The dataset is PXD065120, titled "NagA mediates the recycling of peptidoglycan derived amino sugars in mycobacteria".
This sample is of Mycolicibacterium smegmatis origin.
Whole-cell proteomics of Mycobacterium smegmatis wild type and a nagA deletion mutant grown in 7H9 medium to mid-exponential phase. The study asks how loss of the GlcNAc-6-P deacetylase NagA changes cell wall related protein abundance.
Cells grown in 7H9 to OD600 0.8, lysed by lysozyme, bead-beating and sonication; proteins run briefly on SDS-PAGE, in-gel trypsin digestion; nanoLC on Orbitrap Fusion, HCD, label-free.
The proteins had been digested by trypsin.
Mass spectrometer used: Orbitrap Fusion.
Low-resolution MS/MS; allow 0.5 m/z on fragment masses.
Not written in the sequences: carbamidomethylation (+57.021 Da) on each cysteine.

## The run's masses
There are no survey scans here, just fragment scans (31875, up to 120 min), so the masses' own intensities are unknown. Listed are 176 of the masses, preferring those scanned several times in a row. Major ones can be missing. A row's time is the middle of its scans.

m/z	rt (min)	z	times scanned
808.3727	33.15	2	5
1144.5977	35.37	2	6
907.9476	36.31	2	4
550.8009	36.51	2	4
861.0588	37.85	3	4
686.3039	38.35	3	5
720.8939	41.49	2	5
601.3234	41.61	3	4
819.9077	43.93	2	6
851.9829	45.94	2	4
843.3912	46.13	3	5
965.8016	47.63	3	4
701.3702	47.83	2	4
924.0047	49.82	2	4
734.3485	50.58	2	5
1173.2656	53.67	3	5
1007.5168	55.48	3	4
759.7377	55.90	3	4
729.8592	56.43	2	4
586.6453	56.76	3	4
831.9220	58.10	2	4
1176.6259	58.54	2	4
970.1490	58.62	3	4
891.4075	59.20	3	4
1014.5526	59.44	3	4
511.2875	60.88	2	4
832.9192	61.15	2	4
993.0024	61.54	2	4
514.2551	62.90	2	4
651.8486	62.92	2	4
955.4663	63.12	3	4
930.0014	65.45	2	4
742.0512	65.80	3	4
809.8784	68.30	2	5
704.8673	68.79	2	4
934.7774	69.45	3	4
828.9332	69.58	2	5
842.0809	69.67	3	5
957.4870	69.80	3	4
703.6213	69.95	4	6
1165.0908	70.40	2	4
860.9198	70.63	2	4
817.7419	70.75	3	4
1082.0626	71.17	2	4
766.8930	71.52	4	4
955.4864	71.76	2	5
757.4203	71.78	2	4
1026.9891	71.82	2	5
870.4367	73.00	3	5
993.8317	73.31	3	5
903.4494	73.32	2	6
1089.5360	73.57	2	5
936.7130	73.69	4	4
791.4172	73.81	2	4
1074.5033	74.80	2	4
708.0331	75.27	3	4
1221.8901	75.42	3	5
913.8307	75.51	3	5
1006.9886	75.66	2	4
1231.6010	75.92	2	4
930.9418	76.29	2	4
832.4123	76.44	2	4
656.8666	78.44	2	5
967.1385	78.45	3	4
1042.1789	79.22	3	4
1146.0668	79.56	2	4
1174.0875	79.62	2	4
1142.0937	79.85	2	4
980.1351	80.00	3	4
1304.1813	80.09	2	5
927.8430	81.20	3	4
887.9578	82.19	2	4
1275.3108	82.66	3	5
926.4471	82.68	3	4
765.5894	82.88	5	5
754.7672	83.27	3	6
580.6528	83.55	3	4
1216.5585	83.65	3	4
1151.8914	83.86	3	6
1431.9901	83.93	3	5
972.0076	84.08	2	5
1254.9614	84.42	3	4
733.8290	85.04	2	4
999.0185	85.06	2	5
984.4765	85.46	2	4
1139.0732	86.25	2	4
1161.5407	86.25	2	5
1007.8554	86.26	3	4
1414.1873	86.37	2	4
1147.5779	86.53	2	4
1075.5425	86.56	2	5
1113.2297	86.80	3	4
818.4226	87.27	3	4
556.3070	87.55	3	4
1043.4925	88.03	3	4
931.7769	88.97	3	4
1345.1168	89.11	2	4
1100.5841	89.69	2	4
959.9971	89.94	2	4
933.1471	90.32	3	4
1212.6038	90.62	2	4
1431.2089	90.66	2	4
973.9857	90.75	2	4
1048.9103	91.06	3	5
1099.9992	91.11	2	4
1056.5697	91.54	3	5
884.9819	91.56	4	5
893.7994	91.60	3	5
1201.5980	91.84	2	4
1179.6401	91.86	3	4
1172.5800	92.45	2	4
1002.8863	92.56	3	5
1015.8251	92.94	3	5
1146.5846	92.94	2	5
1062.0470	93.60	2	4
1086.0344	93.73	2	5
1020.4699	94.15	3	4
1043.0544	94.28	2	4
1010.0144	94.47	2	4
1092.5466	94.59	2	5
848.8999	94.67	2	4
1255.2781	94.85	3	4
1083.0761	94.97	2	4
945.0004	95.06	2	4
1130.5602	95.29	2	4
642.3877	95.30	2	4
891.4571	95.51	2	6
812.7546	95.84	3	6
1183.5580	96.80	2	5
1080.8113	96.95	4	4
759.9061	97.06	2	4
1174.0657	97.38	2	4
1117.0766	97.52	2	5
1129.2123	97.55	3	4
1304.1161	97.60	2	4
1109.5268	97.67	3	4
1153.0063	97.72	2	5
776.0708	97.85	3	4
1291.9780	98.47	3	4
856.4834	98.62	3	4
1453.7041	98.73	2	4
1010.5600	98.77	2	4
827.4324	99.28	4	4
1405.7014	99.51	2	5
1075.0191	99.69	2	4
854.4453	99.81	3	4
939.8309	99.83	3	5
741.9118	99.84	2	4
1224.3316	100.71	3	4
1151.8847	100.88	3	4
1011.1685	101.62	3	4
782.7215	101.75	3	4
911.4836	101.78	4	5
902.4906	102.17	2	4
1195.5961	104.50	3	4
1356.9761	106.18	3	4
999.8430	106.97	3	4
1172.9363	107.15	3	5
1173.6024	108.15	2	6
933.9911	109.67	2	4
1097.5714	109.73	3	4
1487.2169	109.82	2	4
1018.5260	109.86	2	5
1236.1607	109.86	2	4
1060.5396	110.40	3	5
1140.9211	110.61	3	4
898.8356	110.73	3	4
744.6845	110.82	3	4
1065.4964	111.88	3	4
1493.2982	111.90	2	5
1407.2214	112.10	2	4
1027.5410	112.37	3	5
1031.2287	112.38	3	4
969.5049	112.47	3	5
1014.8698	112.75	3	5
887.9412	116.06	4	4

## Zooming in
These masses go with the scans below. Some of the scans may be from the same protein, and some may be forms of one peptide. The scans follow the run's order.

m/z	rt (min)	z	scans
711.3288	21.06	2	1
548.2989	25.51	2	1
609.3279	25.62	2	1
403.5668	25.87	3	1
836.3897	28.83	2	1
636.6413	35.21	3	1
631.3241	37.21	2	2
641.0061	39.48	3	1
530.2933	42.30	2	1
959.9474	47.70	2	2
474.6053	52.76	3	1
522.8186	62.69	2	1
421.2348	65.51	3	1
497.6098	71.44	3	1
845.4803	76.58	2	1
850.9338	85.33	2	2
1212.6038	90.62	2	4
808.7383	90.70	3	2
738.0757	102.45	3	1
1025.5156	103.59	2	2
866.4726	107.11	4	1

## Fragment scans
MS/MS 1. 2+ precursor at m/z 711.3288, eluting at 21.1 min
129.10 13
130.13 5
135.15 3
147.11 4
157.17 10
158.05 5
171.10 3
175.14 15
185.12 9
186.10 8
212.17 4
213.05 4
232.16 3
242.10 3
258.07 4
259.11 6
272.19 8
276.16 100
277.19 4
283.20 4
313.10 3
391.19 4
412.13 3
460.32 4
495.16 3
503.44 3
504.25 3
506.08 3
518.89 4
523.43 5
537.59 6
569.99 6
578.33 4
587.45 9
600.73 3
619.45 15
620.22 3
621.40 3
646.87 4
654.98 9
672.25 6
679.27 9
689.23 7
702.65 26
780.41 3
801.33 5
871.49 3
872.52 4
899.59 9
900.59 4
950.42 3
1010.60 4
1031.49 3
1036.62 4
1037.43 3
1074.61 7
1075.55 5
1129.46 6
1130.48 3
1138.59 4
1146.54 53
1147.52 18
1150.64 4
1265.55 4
Ion assignments:
175.14  y_1
276.16  y_2
391.19  y_3
621.40  y_5
950.42  y_8
1150.64  y_10
1265.55  y_11
272.19  b_2
672.25  b_6
801.33  b_7
1031.49  b_9
1146.54  b_10
157.17  y_1-H2O
258.07  y_2-H2O
259.11  y_2-NH3
1129.46  b_10-NH3
129.10  a_1
702.65  precursor-H2O²⁺
1130.48  b_10-NH3 isotope
1147.52  b_10 isotope
Interpretation: RDLSAEETEDTR (confidence 0.99)

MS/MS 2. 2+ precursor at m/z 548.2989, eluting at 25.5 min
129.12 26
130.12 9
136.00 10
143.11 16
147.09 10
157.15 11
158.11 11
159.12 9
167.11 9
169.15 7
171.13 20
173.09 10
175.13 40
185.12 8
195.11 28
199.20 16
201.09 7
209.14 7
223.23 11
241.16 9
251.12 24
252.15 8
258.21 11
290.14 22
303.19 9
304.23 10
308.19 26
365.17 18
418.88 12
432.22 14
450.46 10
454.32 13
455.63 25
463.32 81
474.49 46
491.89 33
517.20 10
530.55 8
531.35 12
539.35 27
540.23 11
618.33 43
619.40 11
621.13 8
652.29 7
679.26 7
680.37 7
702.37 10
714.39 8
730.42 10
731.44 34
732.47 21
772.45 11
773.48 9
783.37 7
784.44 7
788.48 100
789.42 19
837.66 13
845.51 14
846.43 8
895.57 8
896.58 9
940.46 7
Ion assignments:
175.13  y_1
304.23  y_2
432.22  y_4
531.35  y_5
618.33  y_6
731.44  y_7
788.48  y_8
463.32  y_9²⁺
491.89  y_10²⁺
171.13  b_2
308.19  b_3
365.17  b_4
157.15  y_1-H2O
158.11  y_1-NH3
714.39  y_7-NH3
290.14  b_3-H2O
143.11  a_2
539.35  precursor-H2O²⁺
619.40  y_6 isotope
732.47  y_7 isotope
789.42  y_8 isotope
Interpretation: LGHGLSVGAER (confidence 0.99)

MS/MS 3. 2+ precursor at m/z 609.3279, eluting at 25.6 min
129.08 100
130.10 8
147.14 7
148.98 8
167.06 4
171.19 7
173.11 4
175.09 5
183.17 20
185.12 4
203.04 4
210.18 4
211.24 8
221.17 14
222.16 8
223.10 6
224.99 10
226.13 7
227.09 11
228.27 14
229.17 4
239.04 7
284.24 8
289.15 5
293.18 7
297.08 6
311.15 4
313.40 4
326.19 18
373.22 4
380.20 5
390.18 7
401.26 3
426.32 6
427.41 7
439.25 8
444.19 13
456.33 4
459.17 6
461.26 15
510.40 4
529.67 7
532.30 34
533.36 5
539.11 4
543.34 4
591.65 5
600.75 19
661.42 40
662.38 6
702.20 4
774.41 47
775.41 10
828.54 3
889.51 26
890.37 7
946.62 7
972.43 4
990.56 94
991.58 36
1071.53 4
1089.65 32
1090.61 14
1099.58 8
Ion assignments:
175.09  y_1
289.15  y_3
390.18  y_4
461.26  y_5
532.30  y_6
661.42  y_7
774.41  y_8
889.51  y_9
990.56  y_10
1089.65  y_11
228.27  b_2
444.19  b_4
828.54  b_8
373.22  y_4-NH3
1071.53  y_11-H2O
210.18  b_2-H2O
211.24  b_2-NH3
426.32  b_4-H2O
427.41  b_4-NH3
533.36  y_6 isotope
662.38  y_7 isotope
775.41  y_8 isotope
890.37  y_9 isotope
991.58  y_10 isotope
1090.61  y_11 isotope
Interpretation: KVTDLEAATGGR (confidence 0.99)

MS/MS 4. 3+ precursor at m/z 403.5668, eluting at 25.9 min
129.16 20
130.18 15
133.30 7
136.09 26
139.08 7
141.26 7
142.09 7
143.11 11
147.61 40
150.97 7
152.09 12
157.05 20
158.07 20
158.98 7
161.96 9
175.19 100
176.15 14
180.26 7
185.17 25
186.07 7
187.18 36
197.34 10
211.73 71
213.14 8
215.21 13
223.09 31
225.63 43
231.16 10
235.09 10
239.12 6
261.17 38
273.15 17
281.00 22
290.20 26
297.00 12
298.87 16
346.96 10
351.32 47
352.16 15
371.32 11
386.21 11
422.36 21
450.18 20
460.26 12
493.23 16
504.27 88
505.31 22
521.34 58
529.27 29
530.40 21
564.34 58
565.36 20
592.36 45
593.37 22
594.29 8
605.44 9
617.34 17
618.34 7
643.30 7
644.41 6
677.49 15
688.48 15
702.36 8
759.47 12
Ion assignments:
175.19  y_1
290.20  y_2
504.27  y_4
617.34  y_5
688.48  y_6
759.47  y_7
147.61  b_2²⁺
351.32  b_3
225.63  b_4²⁺
521.34  b_5
261.17  b_5²⁺
592.36  b_6
297.00  b_6²⁺
460.26  b_9²⁺
273.15  y_2-NH3
386.21  y_3-NH3
129.16  a_1
352.16  b_3 isotope
505.31  y_4 isotope
593.37  b_6 isotope
618.34  y_5 isotope
Interpretation: RHGVAAITLDR (confidence 0.99)

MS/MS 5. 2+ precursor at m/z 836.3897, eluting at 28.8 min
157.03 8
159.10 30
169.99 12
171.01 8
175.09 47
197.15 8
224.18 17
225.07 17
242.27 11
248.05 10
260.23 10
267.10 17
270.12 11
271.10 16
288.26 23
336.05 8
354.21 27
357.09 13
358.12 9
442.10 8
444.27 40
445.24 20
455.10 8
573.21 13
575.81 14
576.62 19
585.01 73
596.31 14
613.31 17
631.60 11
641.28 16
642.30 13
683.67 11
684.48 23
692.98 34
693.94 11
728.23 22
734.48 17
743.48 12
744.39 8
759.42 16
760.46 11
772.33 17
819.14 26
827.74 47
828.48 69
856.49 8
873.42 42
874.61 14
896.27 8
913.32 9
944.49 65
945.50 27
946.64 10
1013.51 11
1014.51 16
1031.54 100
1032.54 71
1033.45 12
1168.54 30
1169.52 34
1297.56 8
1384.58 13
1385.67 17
Ion assignments:
175.09  y_1
444.27  y_4
573.21  y_5
759.42  y_7
873.42  y_8
944.49  y_9
1031.54  y_10
1168.54  y_11
585.01  y_11²⁺
1297.56  y_12
743.48  y_14²⁺
641.28  b_5
728.23  b_6
913.32  b_8
157.03  y_1-H2O
1013.51  y_10-H2O
1014.51  y_10-NH3
734.48  y_14-H2O²⁺
270.12  b_2-H2O
357.09  b_3-H2O
896.27  b_8-NH3
260.23  a_2
613.31  a_5
271.10  y_2-NH3 or b_2-NH3
288.26  y_2 or b_2
692.98  y_13²⁺ or b_13²⁺
1384.58  y_13 or b_13
827.74  precursor-H2O²⁺
874.61  y_8 isotope
945.50  y_9 isotope
1032.54  y_10 isotope
Interpretation: WTSEHSANGEEGVLR (confidence 0.99)

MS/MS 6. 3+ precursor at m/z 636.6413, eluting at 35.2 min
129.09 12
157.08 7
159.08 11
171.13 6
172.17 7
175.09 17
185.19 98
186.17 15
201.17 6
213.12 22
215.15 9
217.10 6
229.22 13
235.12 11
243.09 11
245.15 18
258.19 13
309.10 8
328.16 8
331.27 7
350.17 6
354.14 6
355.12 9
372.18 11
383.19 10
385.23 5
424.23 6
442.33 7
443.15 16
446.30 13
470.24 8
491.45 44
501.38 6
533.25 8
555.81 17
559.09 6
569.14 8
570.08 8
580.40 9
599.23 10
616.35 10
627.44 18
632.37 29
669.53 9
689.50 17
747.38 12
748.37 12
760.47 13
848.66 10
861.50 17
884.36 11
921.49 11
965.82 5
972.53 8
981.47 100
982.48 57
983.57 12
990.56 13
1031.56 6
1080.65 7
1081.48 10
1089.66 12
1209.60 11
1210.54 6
Ion assignments:
175.09  y_1
446.30  y_4
632.37  y_6
747.38  y_7
884.36  y_8
981.47  y_9
491.45  y_9²⁺
1080.65  y_10
1209.60  y_11
669.53  y_13²⁺
848.66  y_16²⁺
599.23  y_17³⁺
213.12  b_2
350.17  b_7²⁺
157.08  y_1-H2O
215.15  y_2-NH3
185.19  a_2
982.48  y_9 isotope
1210.54  y_11 isotope
Interpretation: LVDENGAEVPHDGETIGR (confidence 0.99)

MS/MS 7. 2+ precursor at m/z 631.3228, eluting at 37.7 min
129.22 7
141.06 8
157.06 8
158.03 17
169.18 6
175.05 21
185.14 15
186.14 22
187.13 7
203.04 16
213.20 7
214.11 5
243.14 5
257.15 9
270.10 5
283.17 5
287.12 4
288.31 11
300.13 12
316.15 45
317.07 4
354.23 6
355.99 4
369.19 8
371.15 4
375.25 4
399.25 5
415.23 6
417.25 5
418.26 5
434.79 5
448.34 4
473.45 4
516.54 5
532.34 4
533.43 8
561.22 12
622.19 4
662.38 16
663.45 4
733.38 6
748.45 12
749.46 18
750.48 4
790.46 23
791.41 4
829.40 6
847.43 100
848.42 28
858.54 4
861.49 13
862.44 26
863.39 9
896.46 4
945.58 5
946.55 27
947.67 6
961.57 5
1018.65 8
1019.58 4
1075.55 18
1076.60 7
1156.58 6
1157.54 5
Ion assignments:
375.25  y_3
561.22  y_5
662.38  y_6
733.38  y_7
790.46  y_8
847.43  y_9
946.55  y_10
203.04  b_2
316.15  b_3
415.23  b_4
157.06  y_1-H2O
158.03  y_1-NH3
287.12  y_2-NH3
829.40  y_9-H2O
1156.58  y_12-H2O
185.14  b_2-H2O
288.31  a_3
175.05  a_2 or y_1
663.45  y_6 isotope
791.41  y_8 isotope
848.42  y_9 isotope
947.67  y_10 isotope
Interpretation: SDLVGGATSVAER (confidence 0.99)

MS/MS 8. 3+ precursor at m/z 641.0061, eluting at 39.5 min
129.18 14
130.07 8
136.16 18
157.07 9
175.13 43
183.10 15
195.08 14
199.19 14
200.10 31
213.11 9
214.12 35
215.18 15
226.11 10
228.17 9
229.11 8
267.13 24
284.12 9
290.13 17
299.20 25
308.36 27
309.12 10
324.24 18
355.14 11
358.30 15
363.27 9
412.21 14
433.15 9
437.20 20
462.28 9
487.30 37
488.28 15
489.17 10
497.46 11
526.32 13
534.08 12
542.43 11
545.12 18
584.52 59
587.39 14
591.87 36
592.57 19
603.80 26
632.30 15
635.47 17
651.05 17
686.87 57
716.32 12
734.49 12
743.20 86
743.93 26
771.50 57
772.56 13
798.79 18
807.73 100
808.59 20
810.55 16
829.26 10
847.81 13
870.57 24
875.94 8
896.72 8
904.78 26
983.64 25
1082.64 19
Ion assignments:
175.13  y_1
487.30  y_8²⁺
545.12  y_9²⁺
651.05  y_11²⁺
743.20  y_13²⁺
807.73  y_14²⁺
875.94  y_15²⁺
584.52  y_15³⁺
904.78  y_16²⁺
308.36  b_3
437.20  b_4
290.13  b_3-H2O
157.07  y_1-H2O or y_2²⁺
Interpretation: IGHEIAVIDRDATAFHR (confidence 0.99)

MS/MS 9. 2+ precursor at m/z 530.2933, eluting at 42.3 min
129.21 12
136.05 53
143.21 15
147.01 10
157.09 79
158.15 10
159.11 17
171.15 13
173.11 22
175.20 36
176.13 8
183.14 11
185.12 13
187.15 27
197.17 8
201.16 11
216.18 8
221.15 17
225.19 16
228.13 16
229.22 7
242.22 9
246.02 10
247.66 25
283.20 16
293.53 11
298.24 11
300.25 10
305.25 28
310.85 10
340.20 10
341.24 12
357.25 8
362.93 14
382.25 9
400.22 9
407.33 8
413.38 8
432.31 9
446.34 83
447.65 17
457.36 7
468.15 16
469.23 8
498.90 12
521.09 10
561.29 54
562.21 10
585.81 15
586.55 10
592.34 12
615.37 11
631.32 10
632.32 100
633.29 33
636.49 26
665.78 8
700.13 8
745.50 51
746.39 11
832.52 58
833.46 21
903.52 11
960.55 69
Ion assignments:
175.20  y_1
446.34  y_4
561.29  y_5
632.32  y_6
745.50  y_7
832.52  y_8
903.52  y_9
960.55  y_10
157.09  b_2
228.13  b_3
341.24  y_3-H2O
615.37  y_6-NH3
129.21  a_2
562.21  y_5 isotope
633.29  y_6 isotope
746.39  y_7 isotope
833.46  y_8 isotope
Interpretation: VGASLADSLAR (confidence 0.99)

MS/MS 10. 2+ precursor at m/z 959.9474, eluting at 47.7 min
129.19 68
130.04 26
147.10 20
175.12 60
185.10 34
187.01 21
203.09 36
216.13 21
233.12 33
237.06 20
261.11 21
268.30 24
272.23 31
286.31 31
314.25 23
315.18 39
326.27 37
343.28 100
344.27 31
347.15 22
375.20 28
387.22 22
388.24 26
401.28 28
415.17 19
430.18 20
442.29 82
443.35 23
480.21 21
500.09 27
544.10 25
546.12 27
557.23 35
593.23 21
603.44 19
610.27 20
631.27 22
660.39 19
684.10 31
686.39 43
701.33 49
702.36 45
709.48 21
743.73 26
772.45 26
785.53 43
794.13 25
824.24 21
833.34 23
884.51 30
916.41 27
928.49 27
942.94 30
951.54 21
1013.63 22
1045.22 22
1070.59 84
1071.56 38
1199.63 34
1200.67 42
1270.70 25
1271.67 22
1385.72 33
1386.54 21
Ion assignments:
343.28  y_3
442.29  y_4
557.23  y_5
686.39  y_6
785.53  y_7
884.51  y_8
1013.63  y_9
1070.59  y_10
1199.63  y_11
1270.70  y_12
1385.72  y_13
203.09  b_2
185.10  b_2-H2O
387.22  b_4-H2O
388.24  b_4-NH3
631.27  b_6-H2O
175.12  y_1 or a_2
443.35  y_4 isotope
1071.56  y_10 isotope
1271.67  y_12 isotope
1386.54  y_13 isotope
Interpretation: TTTTEDAEGEVVEDVPAR (confidence 0.99)

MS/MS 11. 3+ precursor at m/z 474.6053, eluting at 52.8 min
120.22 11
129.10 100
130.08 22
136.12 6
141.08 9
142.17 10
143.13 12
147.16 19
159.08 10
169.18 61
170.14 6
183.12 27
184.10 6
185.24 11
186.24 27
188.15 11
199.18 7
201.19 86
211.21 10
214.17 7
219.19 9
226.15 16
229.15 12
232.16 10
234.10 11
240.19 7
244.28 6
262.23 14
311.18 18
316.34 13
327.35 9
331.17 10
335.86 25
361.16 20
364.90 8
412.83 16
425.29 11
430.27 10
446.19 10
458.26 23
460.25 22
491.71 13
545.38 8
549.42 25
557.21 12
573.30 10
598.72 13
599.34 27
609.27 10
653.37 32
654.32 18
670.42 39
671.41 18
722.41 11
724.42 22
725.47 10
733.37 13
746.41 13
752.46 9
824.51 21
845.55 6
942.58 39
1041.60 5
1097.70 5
Ion assignments:
331.17  y_3
460.25  y_4
573.30  y_5
670.42  y_6
335.86  y_6²⁺
311.18  b_3
653.37  b_6
327.35  b_6²⁺
752.46  b_7
425.29  b_8²⁺
129.10  a_1
226.15  a_2
159.08  imm W
671.41  y_6 isotope
Interpretation: RPGWVGVPIEGVR (confidence 0.99)

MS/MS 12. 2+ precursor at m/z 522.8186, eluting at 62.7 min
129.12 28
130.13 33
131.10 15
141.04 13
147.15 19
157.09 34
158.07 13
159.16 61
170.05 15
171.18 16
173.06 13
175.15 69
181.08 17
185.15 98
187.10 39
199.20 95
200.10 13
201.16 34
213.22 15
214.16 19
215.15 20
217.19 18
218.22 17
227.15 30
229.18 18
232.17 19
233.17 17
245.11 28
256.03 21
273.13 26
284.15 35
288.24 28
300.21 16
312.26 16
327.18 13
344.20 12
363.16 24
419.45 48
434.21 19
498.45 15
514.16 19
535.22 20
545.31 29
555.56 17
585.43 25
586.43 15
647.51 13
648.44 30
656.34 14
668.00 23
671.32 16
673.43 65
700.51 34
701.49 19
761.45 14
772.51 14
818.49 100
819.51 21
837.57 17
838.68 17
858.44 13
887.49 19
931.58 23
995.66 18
Ion assignments:
147.15  y_1
363.16  y_3
434.21  y_4
535.22  y_5
648.44  y_6
761.45  y_7
818.49  y_8
931.58  y_9
227.15  b_2
284.15  b_3
129.12  y_1-H2O
130.13  y_1-NH3
245.11  y_2-NH3
199.20  a_2
819.51  y_8 isotope
Interpretation: ILGLLTATDK (confidence 0.99)

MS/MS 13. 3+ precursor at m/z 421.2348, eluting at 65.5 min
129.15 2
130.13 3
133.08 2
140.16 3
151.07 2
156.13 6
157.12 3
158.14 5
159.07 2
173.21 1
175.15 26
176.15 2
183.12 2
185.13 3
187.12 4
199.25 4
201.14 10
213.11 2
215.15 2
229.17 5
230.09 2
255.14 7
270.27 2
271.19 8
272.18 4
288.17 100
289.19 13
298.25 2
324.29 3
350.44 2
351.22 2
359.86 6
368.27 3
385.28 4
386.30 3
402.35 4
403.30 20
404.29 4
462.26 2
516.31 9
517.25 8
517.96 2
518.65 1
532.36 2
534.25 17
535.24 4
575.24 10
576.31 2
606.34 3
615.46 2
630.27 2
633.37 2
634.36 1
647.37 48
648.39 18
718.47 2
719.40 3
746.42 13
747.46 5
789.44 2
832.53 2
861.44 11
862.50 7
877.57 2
Ion assignments:
175.15  y_1
288.17  y_2
403.30  y_3
516.31  y_4
615.46  y_5
877.57  y_7
575.24  y_9²⁺
229.17  b_2
532.36  b_4
647.37  b_5
324.29  b_5²⁺
746.42  b_6
158.14  y_1-NH3
270.27  y_2-H2O
271.19  y_2-NH3
368.27  b_3-NH3
201.14  a_2
404.29  y_3 isotope
648.39  b_5 isotope
747.46  b_6 isotope
Interpretation: IDRFDVLDIR (confidence 0.99)

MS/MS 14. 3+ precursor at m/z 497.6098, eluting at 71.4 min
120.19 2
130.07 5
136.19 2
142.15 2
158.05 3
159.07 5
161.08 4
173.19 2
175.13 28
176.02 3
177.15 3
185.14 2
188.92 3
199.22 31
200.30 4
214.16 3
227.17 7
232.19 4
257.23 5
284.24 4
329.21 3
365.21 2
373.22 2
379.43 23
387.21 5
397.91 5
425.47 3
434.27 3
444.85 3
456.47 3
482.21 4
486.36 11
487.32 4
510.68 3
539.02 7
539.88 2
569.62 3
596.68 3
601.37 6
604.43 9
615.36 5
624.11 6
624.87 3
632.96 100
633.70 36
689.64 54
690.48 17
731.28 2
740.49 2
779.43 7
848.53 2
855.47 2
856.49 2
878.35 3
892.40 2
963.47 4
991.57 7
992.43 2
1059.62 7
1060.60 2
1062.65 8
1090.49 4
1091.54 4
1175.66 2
Ion assignments:
175.13  y_1
486.36  y_4
601.37  y_5
379.43  y_6²⁺
539.02  y_9²⁺
604.43  y_10²⁺
632.96  y_11²⁺
689.64  y_12²⁺
227.17  b_2
284.24  b_3
158.05  y_1-NH3
740.49  y_6-NH3
855.47  y_7-NH3
199.22  a_2
120.19  imm F
487.32  y_4 isotope
Interpretation: ILGMGFDRDVLVR (confidence 0.99)

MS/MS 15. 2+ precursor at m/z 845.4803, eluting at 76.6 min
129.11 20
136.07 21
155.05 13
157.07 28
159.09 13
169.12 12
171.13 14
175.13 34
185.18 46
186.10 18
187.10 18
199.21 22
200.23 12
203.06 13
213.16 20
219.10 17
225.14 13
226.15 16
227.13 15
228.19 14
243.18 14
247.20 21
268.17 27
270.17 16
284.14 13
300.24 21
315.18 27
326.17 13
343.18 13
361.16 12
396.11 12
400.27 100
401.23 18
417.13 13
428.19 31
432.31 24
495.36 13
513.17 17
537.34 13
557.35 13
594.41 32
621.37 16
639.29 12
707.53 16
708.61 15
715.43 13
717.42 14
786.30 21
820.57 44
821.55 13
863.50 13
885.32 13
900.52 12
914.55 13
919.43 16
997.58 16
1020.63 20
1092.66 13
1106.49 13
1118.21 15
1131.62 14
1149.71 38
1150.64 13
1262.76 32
Ion assignments:
400.27  y_4
537.34  y_5
594.41  y_6
707.53  y_7
820.57  y_8
1020.63  y_10
1149.71  y_11
1262.76  y_12
171.13  b_2
428.19  b_5
129.11  y_1-H2O
401.23  y_4 isotope
821.55  y_8 isotope
1150.64  y_11 isotope
Interpretation: IGAGEIETVLLGHPGVK (confidence 0.99)

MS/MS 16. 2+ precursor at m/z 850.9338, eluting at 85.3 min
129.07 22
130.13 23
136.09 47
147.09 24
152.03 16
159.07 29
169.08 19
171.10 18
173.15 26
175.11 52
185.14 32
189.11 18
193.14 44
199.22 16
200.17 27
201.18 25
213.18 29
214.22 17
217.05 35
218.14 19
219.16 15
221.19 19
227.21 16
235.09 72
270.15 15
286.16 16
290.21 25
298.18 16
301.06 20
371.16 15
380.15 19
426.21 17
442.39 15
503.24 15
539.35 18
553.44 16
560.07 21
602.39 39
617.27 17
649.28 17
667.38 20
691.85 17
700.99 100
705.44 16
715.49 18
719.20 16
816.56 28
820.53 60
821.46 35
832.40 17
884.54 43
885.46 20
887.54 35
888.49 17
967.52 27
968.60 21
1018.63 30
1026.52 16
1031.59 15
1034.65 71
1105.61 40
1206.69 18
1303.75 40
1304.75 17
Ion assignments:
175.11  y_1
290.21  y_2
602.39  y_6
715.49  y_7
816.56  y_8
887.54  y_9
1034.65  y_10
1105.61  y_11
553.44  y_11²⁺
1206.69  y_12
1303.75  y_13
700.99  y_14²⁺
301.06  b_4
667.38  b_8
169.08  b_2-H2O
380.15  b_5-H2O
649.28  b_8-H2O
159.07  a_2
888.49  y_9 isotope
1304.75  y_13 isotope
Interpretation: EGGGPPTAFATIGALADR (confidence 0.99)

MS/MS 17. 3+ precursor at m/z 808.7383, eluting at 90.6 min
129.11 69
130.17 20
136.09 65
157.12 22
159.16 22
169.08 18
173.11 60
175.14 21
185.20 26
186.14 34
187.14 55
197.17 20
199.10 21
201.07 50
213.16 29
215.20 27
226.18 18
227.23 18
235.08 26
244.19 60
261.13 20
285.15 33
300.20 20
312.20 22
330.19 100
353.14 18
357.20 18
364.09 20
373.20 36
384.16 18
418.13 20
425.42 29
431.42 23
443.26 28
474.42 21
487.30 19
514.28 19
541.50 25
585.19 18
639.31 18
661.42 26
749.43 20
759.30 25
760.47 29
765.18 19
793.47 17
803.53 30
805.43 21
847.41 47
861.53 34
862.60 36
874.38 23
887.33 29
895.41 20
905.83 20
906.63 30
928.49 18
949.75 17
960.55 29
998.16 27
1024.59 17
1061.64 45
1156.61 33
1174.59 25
Ion assignments:
244.19  y_2
357.20  y_3
760.47  y_8
861.53  y_9
431.42  y_9²⁺
1024.59  y_10
235.08  b_2
364.09  b_3
1156.61  b_11
129.11  y_1-H2O
226.18  y_2-H2O
227.23  y_2-NH3
443.26  b_4-H2O
136.09  imm Y
Interpretation: YAEPPPESTAIIMYTSGTTGLPK (confidence 0.90)

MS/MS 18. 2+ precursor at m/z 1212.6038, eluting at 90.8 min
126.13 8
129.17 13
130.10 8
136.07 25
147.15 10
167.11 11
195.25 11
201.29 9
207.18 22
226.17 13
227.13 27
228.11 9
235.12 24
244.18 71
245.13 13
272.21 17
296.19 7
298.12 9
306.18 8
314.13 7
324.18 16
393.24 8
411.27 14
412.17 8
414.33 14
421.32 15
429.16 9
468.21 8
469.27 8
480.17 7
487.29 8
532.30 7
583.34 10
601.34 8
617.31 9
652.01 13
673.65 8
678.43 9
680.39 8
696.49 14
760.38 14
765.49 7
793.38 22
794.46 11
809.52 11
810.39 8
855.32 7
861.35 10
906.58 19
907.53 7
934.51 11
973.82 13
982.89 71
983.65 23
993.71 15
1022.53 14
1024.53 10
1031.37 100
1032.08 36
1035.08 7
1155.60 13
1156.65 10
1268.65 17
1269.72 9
The same neutral mass as scan 17, in a different charge state and at about the same time. Shared peaks include that scan's b_2, y_2, y_8, y_9 and y_10.
Ion assignments:
147.15  y_1
244.18  y_2
414.33  y_4
760.38  y_8
861.35  y_9
1024.53  y_10
1155.60  y_11
1268.65  y_12
982.89  y_19²⁺
1031.37  y_20²⁺
235.12  b_2
129.17  y_1-H2O
226.17  y_2-H2O
227.13  y_2-NH3
207.18  a_2
Interpretation: YAEPPPESTAIIMYTSGTTGLPK (confidence 0.99)

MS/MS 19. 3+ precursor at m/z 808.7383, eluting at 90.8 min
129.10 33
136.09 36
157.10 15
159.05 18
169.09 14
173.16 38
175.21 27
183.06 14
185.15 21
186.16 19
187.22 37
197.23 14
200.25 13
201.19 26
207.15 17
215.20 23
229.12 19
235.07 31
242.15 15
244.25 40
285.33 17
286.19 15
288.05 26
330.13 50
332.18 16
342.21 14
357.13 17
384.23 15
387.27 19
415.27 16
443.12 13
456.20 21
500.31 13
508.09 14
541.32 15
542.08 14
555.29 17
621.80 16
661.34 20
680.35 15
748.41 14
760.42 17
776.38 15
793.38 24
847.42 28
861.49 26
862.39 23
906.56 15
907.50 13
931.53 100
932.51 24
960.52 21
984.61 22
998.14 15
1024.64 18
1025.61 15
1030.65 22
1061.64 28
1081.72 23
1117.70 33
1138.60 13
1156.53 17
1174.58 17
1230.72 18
The same precursor as scan 17 and at about the same time. The peaks in common include that scan's b_2, b_11, y_2, y_3, y_8, y_9 and y_10.
Ion assignments:
244.25  y_2
357.13  y_3
760.42  y_8
861.49  y_9
1024.64  y_10
235.07  b_2
1156.53  b_11
129.10  y_1-H2O
443.12  b_4-H2O
207.15  a_2
1138.60  b_11-H2O or y_11-NH3
136.09  imm Y
1025.61  y_10 isotope
Interpretation: YAEPPPESTAIIMYTSGTTGLPK (confidence 0.90)

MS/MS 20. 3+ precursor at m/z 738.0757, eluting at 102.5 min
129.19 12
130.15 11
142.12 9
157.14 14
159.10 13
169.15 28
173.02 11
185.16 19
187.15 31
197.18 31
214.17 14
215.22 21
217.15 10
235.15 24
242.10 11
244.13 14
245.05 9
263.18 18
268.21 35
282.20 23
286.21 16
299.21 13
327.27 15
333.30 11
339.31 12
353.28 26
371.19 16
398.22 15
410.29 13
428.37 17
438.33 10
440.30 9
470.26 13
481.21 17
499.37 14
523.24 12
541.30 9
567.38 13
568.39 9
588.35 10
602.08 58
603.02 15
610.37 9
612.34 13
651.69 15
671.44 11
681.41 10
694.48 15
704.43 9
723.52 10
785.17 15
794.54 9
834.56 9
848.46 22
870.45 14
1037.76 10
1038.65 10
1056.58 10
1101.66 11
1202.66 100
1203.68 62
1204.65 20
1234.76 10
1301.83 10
Ion assignments:
333.30  y_2
567.38  y_4
704.43  y_5
848.46  y_7
1202.66  y_11
602.08  y_11²⁺
1301.83  y_12
651.69  y_12²⁺
215.22  b_2
286.21  b_3
428.37  b_5
541.30  b_6
612.34  b_7
129.19  y_1-H2O
197.18  b_2-H2O
268.21  b_3-H2O
339.31  b_4-H2O
410.29  b_5-H2O
794.54  b_9-H2O
187.15  a_2
159.10  imm W
1203.68  y_11 isotope
Interpretation: LTAAALALSVVPGSLGSHSFWK (confidence 0.99)

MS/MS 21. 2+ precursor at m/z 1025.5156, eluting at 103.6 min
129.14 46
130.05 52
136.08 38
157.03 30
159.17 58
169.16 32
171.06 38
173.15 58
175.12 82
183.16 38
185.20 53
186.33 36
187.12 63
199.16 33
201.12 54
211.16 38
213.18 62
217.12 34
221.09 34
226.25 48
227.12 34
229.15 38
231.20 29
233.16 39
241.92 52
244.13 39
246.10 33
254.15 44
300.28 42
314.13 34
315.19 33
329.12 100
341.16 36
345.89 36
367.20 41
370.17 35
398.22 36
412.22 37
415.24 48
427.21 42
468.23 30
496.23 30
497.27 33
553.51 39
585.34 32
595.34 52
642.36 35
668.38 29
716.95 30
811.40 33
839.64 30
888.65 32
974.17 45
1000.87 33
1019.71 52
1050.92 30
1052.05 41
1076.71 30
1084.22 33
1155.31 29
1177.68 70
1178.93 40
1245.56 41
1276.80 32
Ion assignments:
175.12  y_1
329.12  y_3
888.65  y_8
1177.68  y_11
1276.80  y_12
300.28  b_4
415.24  b_5
157.03  y_1-H2O
254.15  y_2-H2O
398.22  b_5-NH3
496.23  b_6-H2O
497.27  b_6-NH3
Interpretation: NGAGDVIFVSSDGFLLEGPR (confidence 0.90)

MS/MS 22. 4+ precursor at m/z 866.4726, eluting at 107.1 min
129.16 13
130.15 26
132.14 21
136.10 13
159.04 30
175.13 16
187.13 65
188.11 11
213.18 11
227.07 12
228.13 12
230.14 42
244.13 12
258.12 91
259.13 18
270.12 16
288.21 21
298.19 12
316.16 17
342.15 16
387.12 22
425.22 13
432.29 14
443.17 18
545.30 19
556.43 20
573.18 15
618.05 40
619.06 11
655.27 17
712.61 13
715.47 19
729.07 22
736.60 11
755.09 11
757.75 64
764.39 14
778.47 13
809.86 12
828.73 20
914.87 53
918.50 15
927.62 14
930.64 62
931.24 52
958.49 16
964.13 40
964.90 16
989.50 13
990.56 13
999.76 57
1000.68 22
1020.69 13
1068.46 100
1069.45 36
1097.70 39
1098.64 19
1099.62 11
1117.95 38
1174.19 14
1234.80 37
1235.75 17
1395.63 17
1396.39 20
Ion assignments:
175.13  y_1
288.21  y_2
432.29  y_4
545.30  y_5
715.47  y_7
927.62  y_9
1097.70  y_11
1234.80  y_12
618.05  y_12²⁺
914.87  y_17²⁺
999.76  y_19²⁺
1068.46  y_20²⁺
712.61  y_20³⁺
1117.95  y_21²⁺
1174.19  y_22²⁺
1395.63  y_26²⁺
930.64  y_26³⁺
964.13  y_27³⁺
258.12  b_2
387.12  b_3
573.18  b_4
270.12  y_2-H2O
230.14  a_2
159.04  imm W
1098.64  y_11 isotope
1235.75  y_12 isotope
Interpretation: AWEWTPEDTLVHGLPLFHVHGLVLGLIGSLR (confidence 0.99)

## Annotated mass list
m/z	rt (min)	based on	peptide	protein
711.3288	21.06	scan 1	RDLSAEETEDTR	truB
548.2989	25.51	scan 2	LGHGLSVGAER	DoxX (I7FDP6)
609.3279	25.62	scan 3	KVTDLEAATGGR	Trk system potassium uptake protein TrkA (A0QW14)
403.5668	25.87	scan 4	RHGVAAITLDR	dat
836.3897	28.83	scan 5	WTSEHSANGEEGVLR	dat
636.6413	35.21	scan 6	LVDENGAEVPHDGETIGR	Acyl-CoA synthase (A0R2H4)
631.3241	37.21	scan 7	SDLVGGATSVAER	Acyl-CoA synthase (A0R2H4)
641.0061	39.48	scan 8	IGHEIAVIDRDATAFHR	Trk system potassium uptake protein TrkA (A0QW14)
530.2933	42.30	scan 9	VGASLADSLAR	Trk system potassium uptake protein TrkA (A0QW14)
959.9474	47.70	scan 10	TTTTEDAEGEVVEDVPAR	truB
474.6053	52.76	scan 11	RPGWVGVPIEGVR	Acyl-CoA synthase (A0R2H4)
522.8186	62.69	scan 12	ILGLLTATDK	truB
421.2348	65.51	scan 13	IDRFDVLDIR	truB
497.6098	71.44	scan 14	ILGMGFDRDVLVR	Trk system potassium uptake protein TrkA (A0QW14)
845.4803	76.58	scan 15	IGAGEIETVLLGHPGVK	Acyl-CoA synthase (A0R2H4)
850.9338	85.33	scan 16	EGGGPPTAFATIGALADR	dat
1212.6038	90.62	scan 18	YAEPPPESTAIIMYTSGTTGLPK	Acyl-CoA synthase (A0R2H4)
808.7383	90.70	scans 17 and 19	YAEPPPESTAIIMYTSGTTGLPK	Acyl-CoA synthase (A0R2H4)
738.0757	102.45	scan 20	LTAAALALSVVPGSLGSHSFWK	DoxX (I7FDP6)
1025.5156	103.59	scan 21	NGAGDVIFVSSDGFLLEGPR	dat
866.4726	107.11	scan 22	AWEWTPEDTLVHGLPLFHVHGLVLGLIGSLR	Acyl-CoA synthase (A0R2H4)

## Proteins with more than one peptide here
- Scans 1, 10, 12 and 13: 4 peptides of tRNA pseudouridine synthase B (truB, I7G914). These scans cover residues 64-73, 84-101, 155-164 and 247-258 of its 303 residues.
- Scans 2 and 20: 2 peptides of DoxX (MSMEI_3172, I7FDP6). These scans cover residues 72-93 and 168-178 of its 291 residues.
- Scans 3, 8, 9 and 14: 4 peptides of Trk system potassium uptake protein TrkA (MSMEG_2771, A0QW14). These scans cover residues 11-38, 48-60 and 161-172 of its 224 residues.
- Scans 4, 5, 16 and 21: 4 peptides of Aminotransferase class IV (dat, I7GEU9). These scans cover residues 79-93, 101-118, 124-134 and 168-187 of its 289 residues.
- Scans 6, 7, 11, 15, 17, 18, 19 and 22: 6 peptides of Acyl-CoA synthase (MSMEG_5114, A0R2H4). These scans cover residues 31-43, 124-146, 165-195, 290-302, 305-322 and 383-399 of its 468 residues.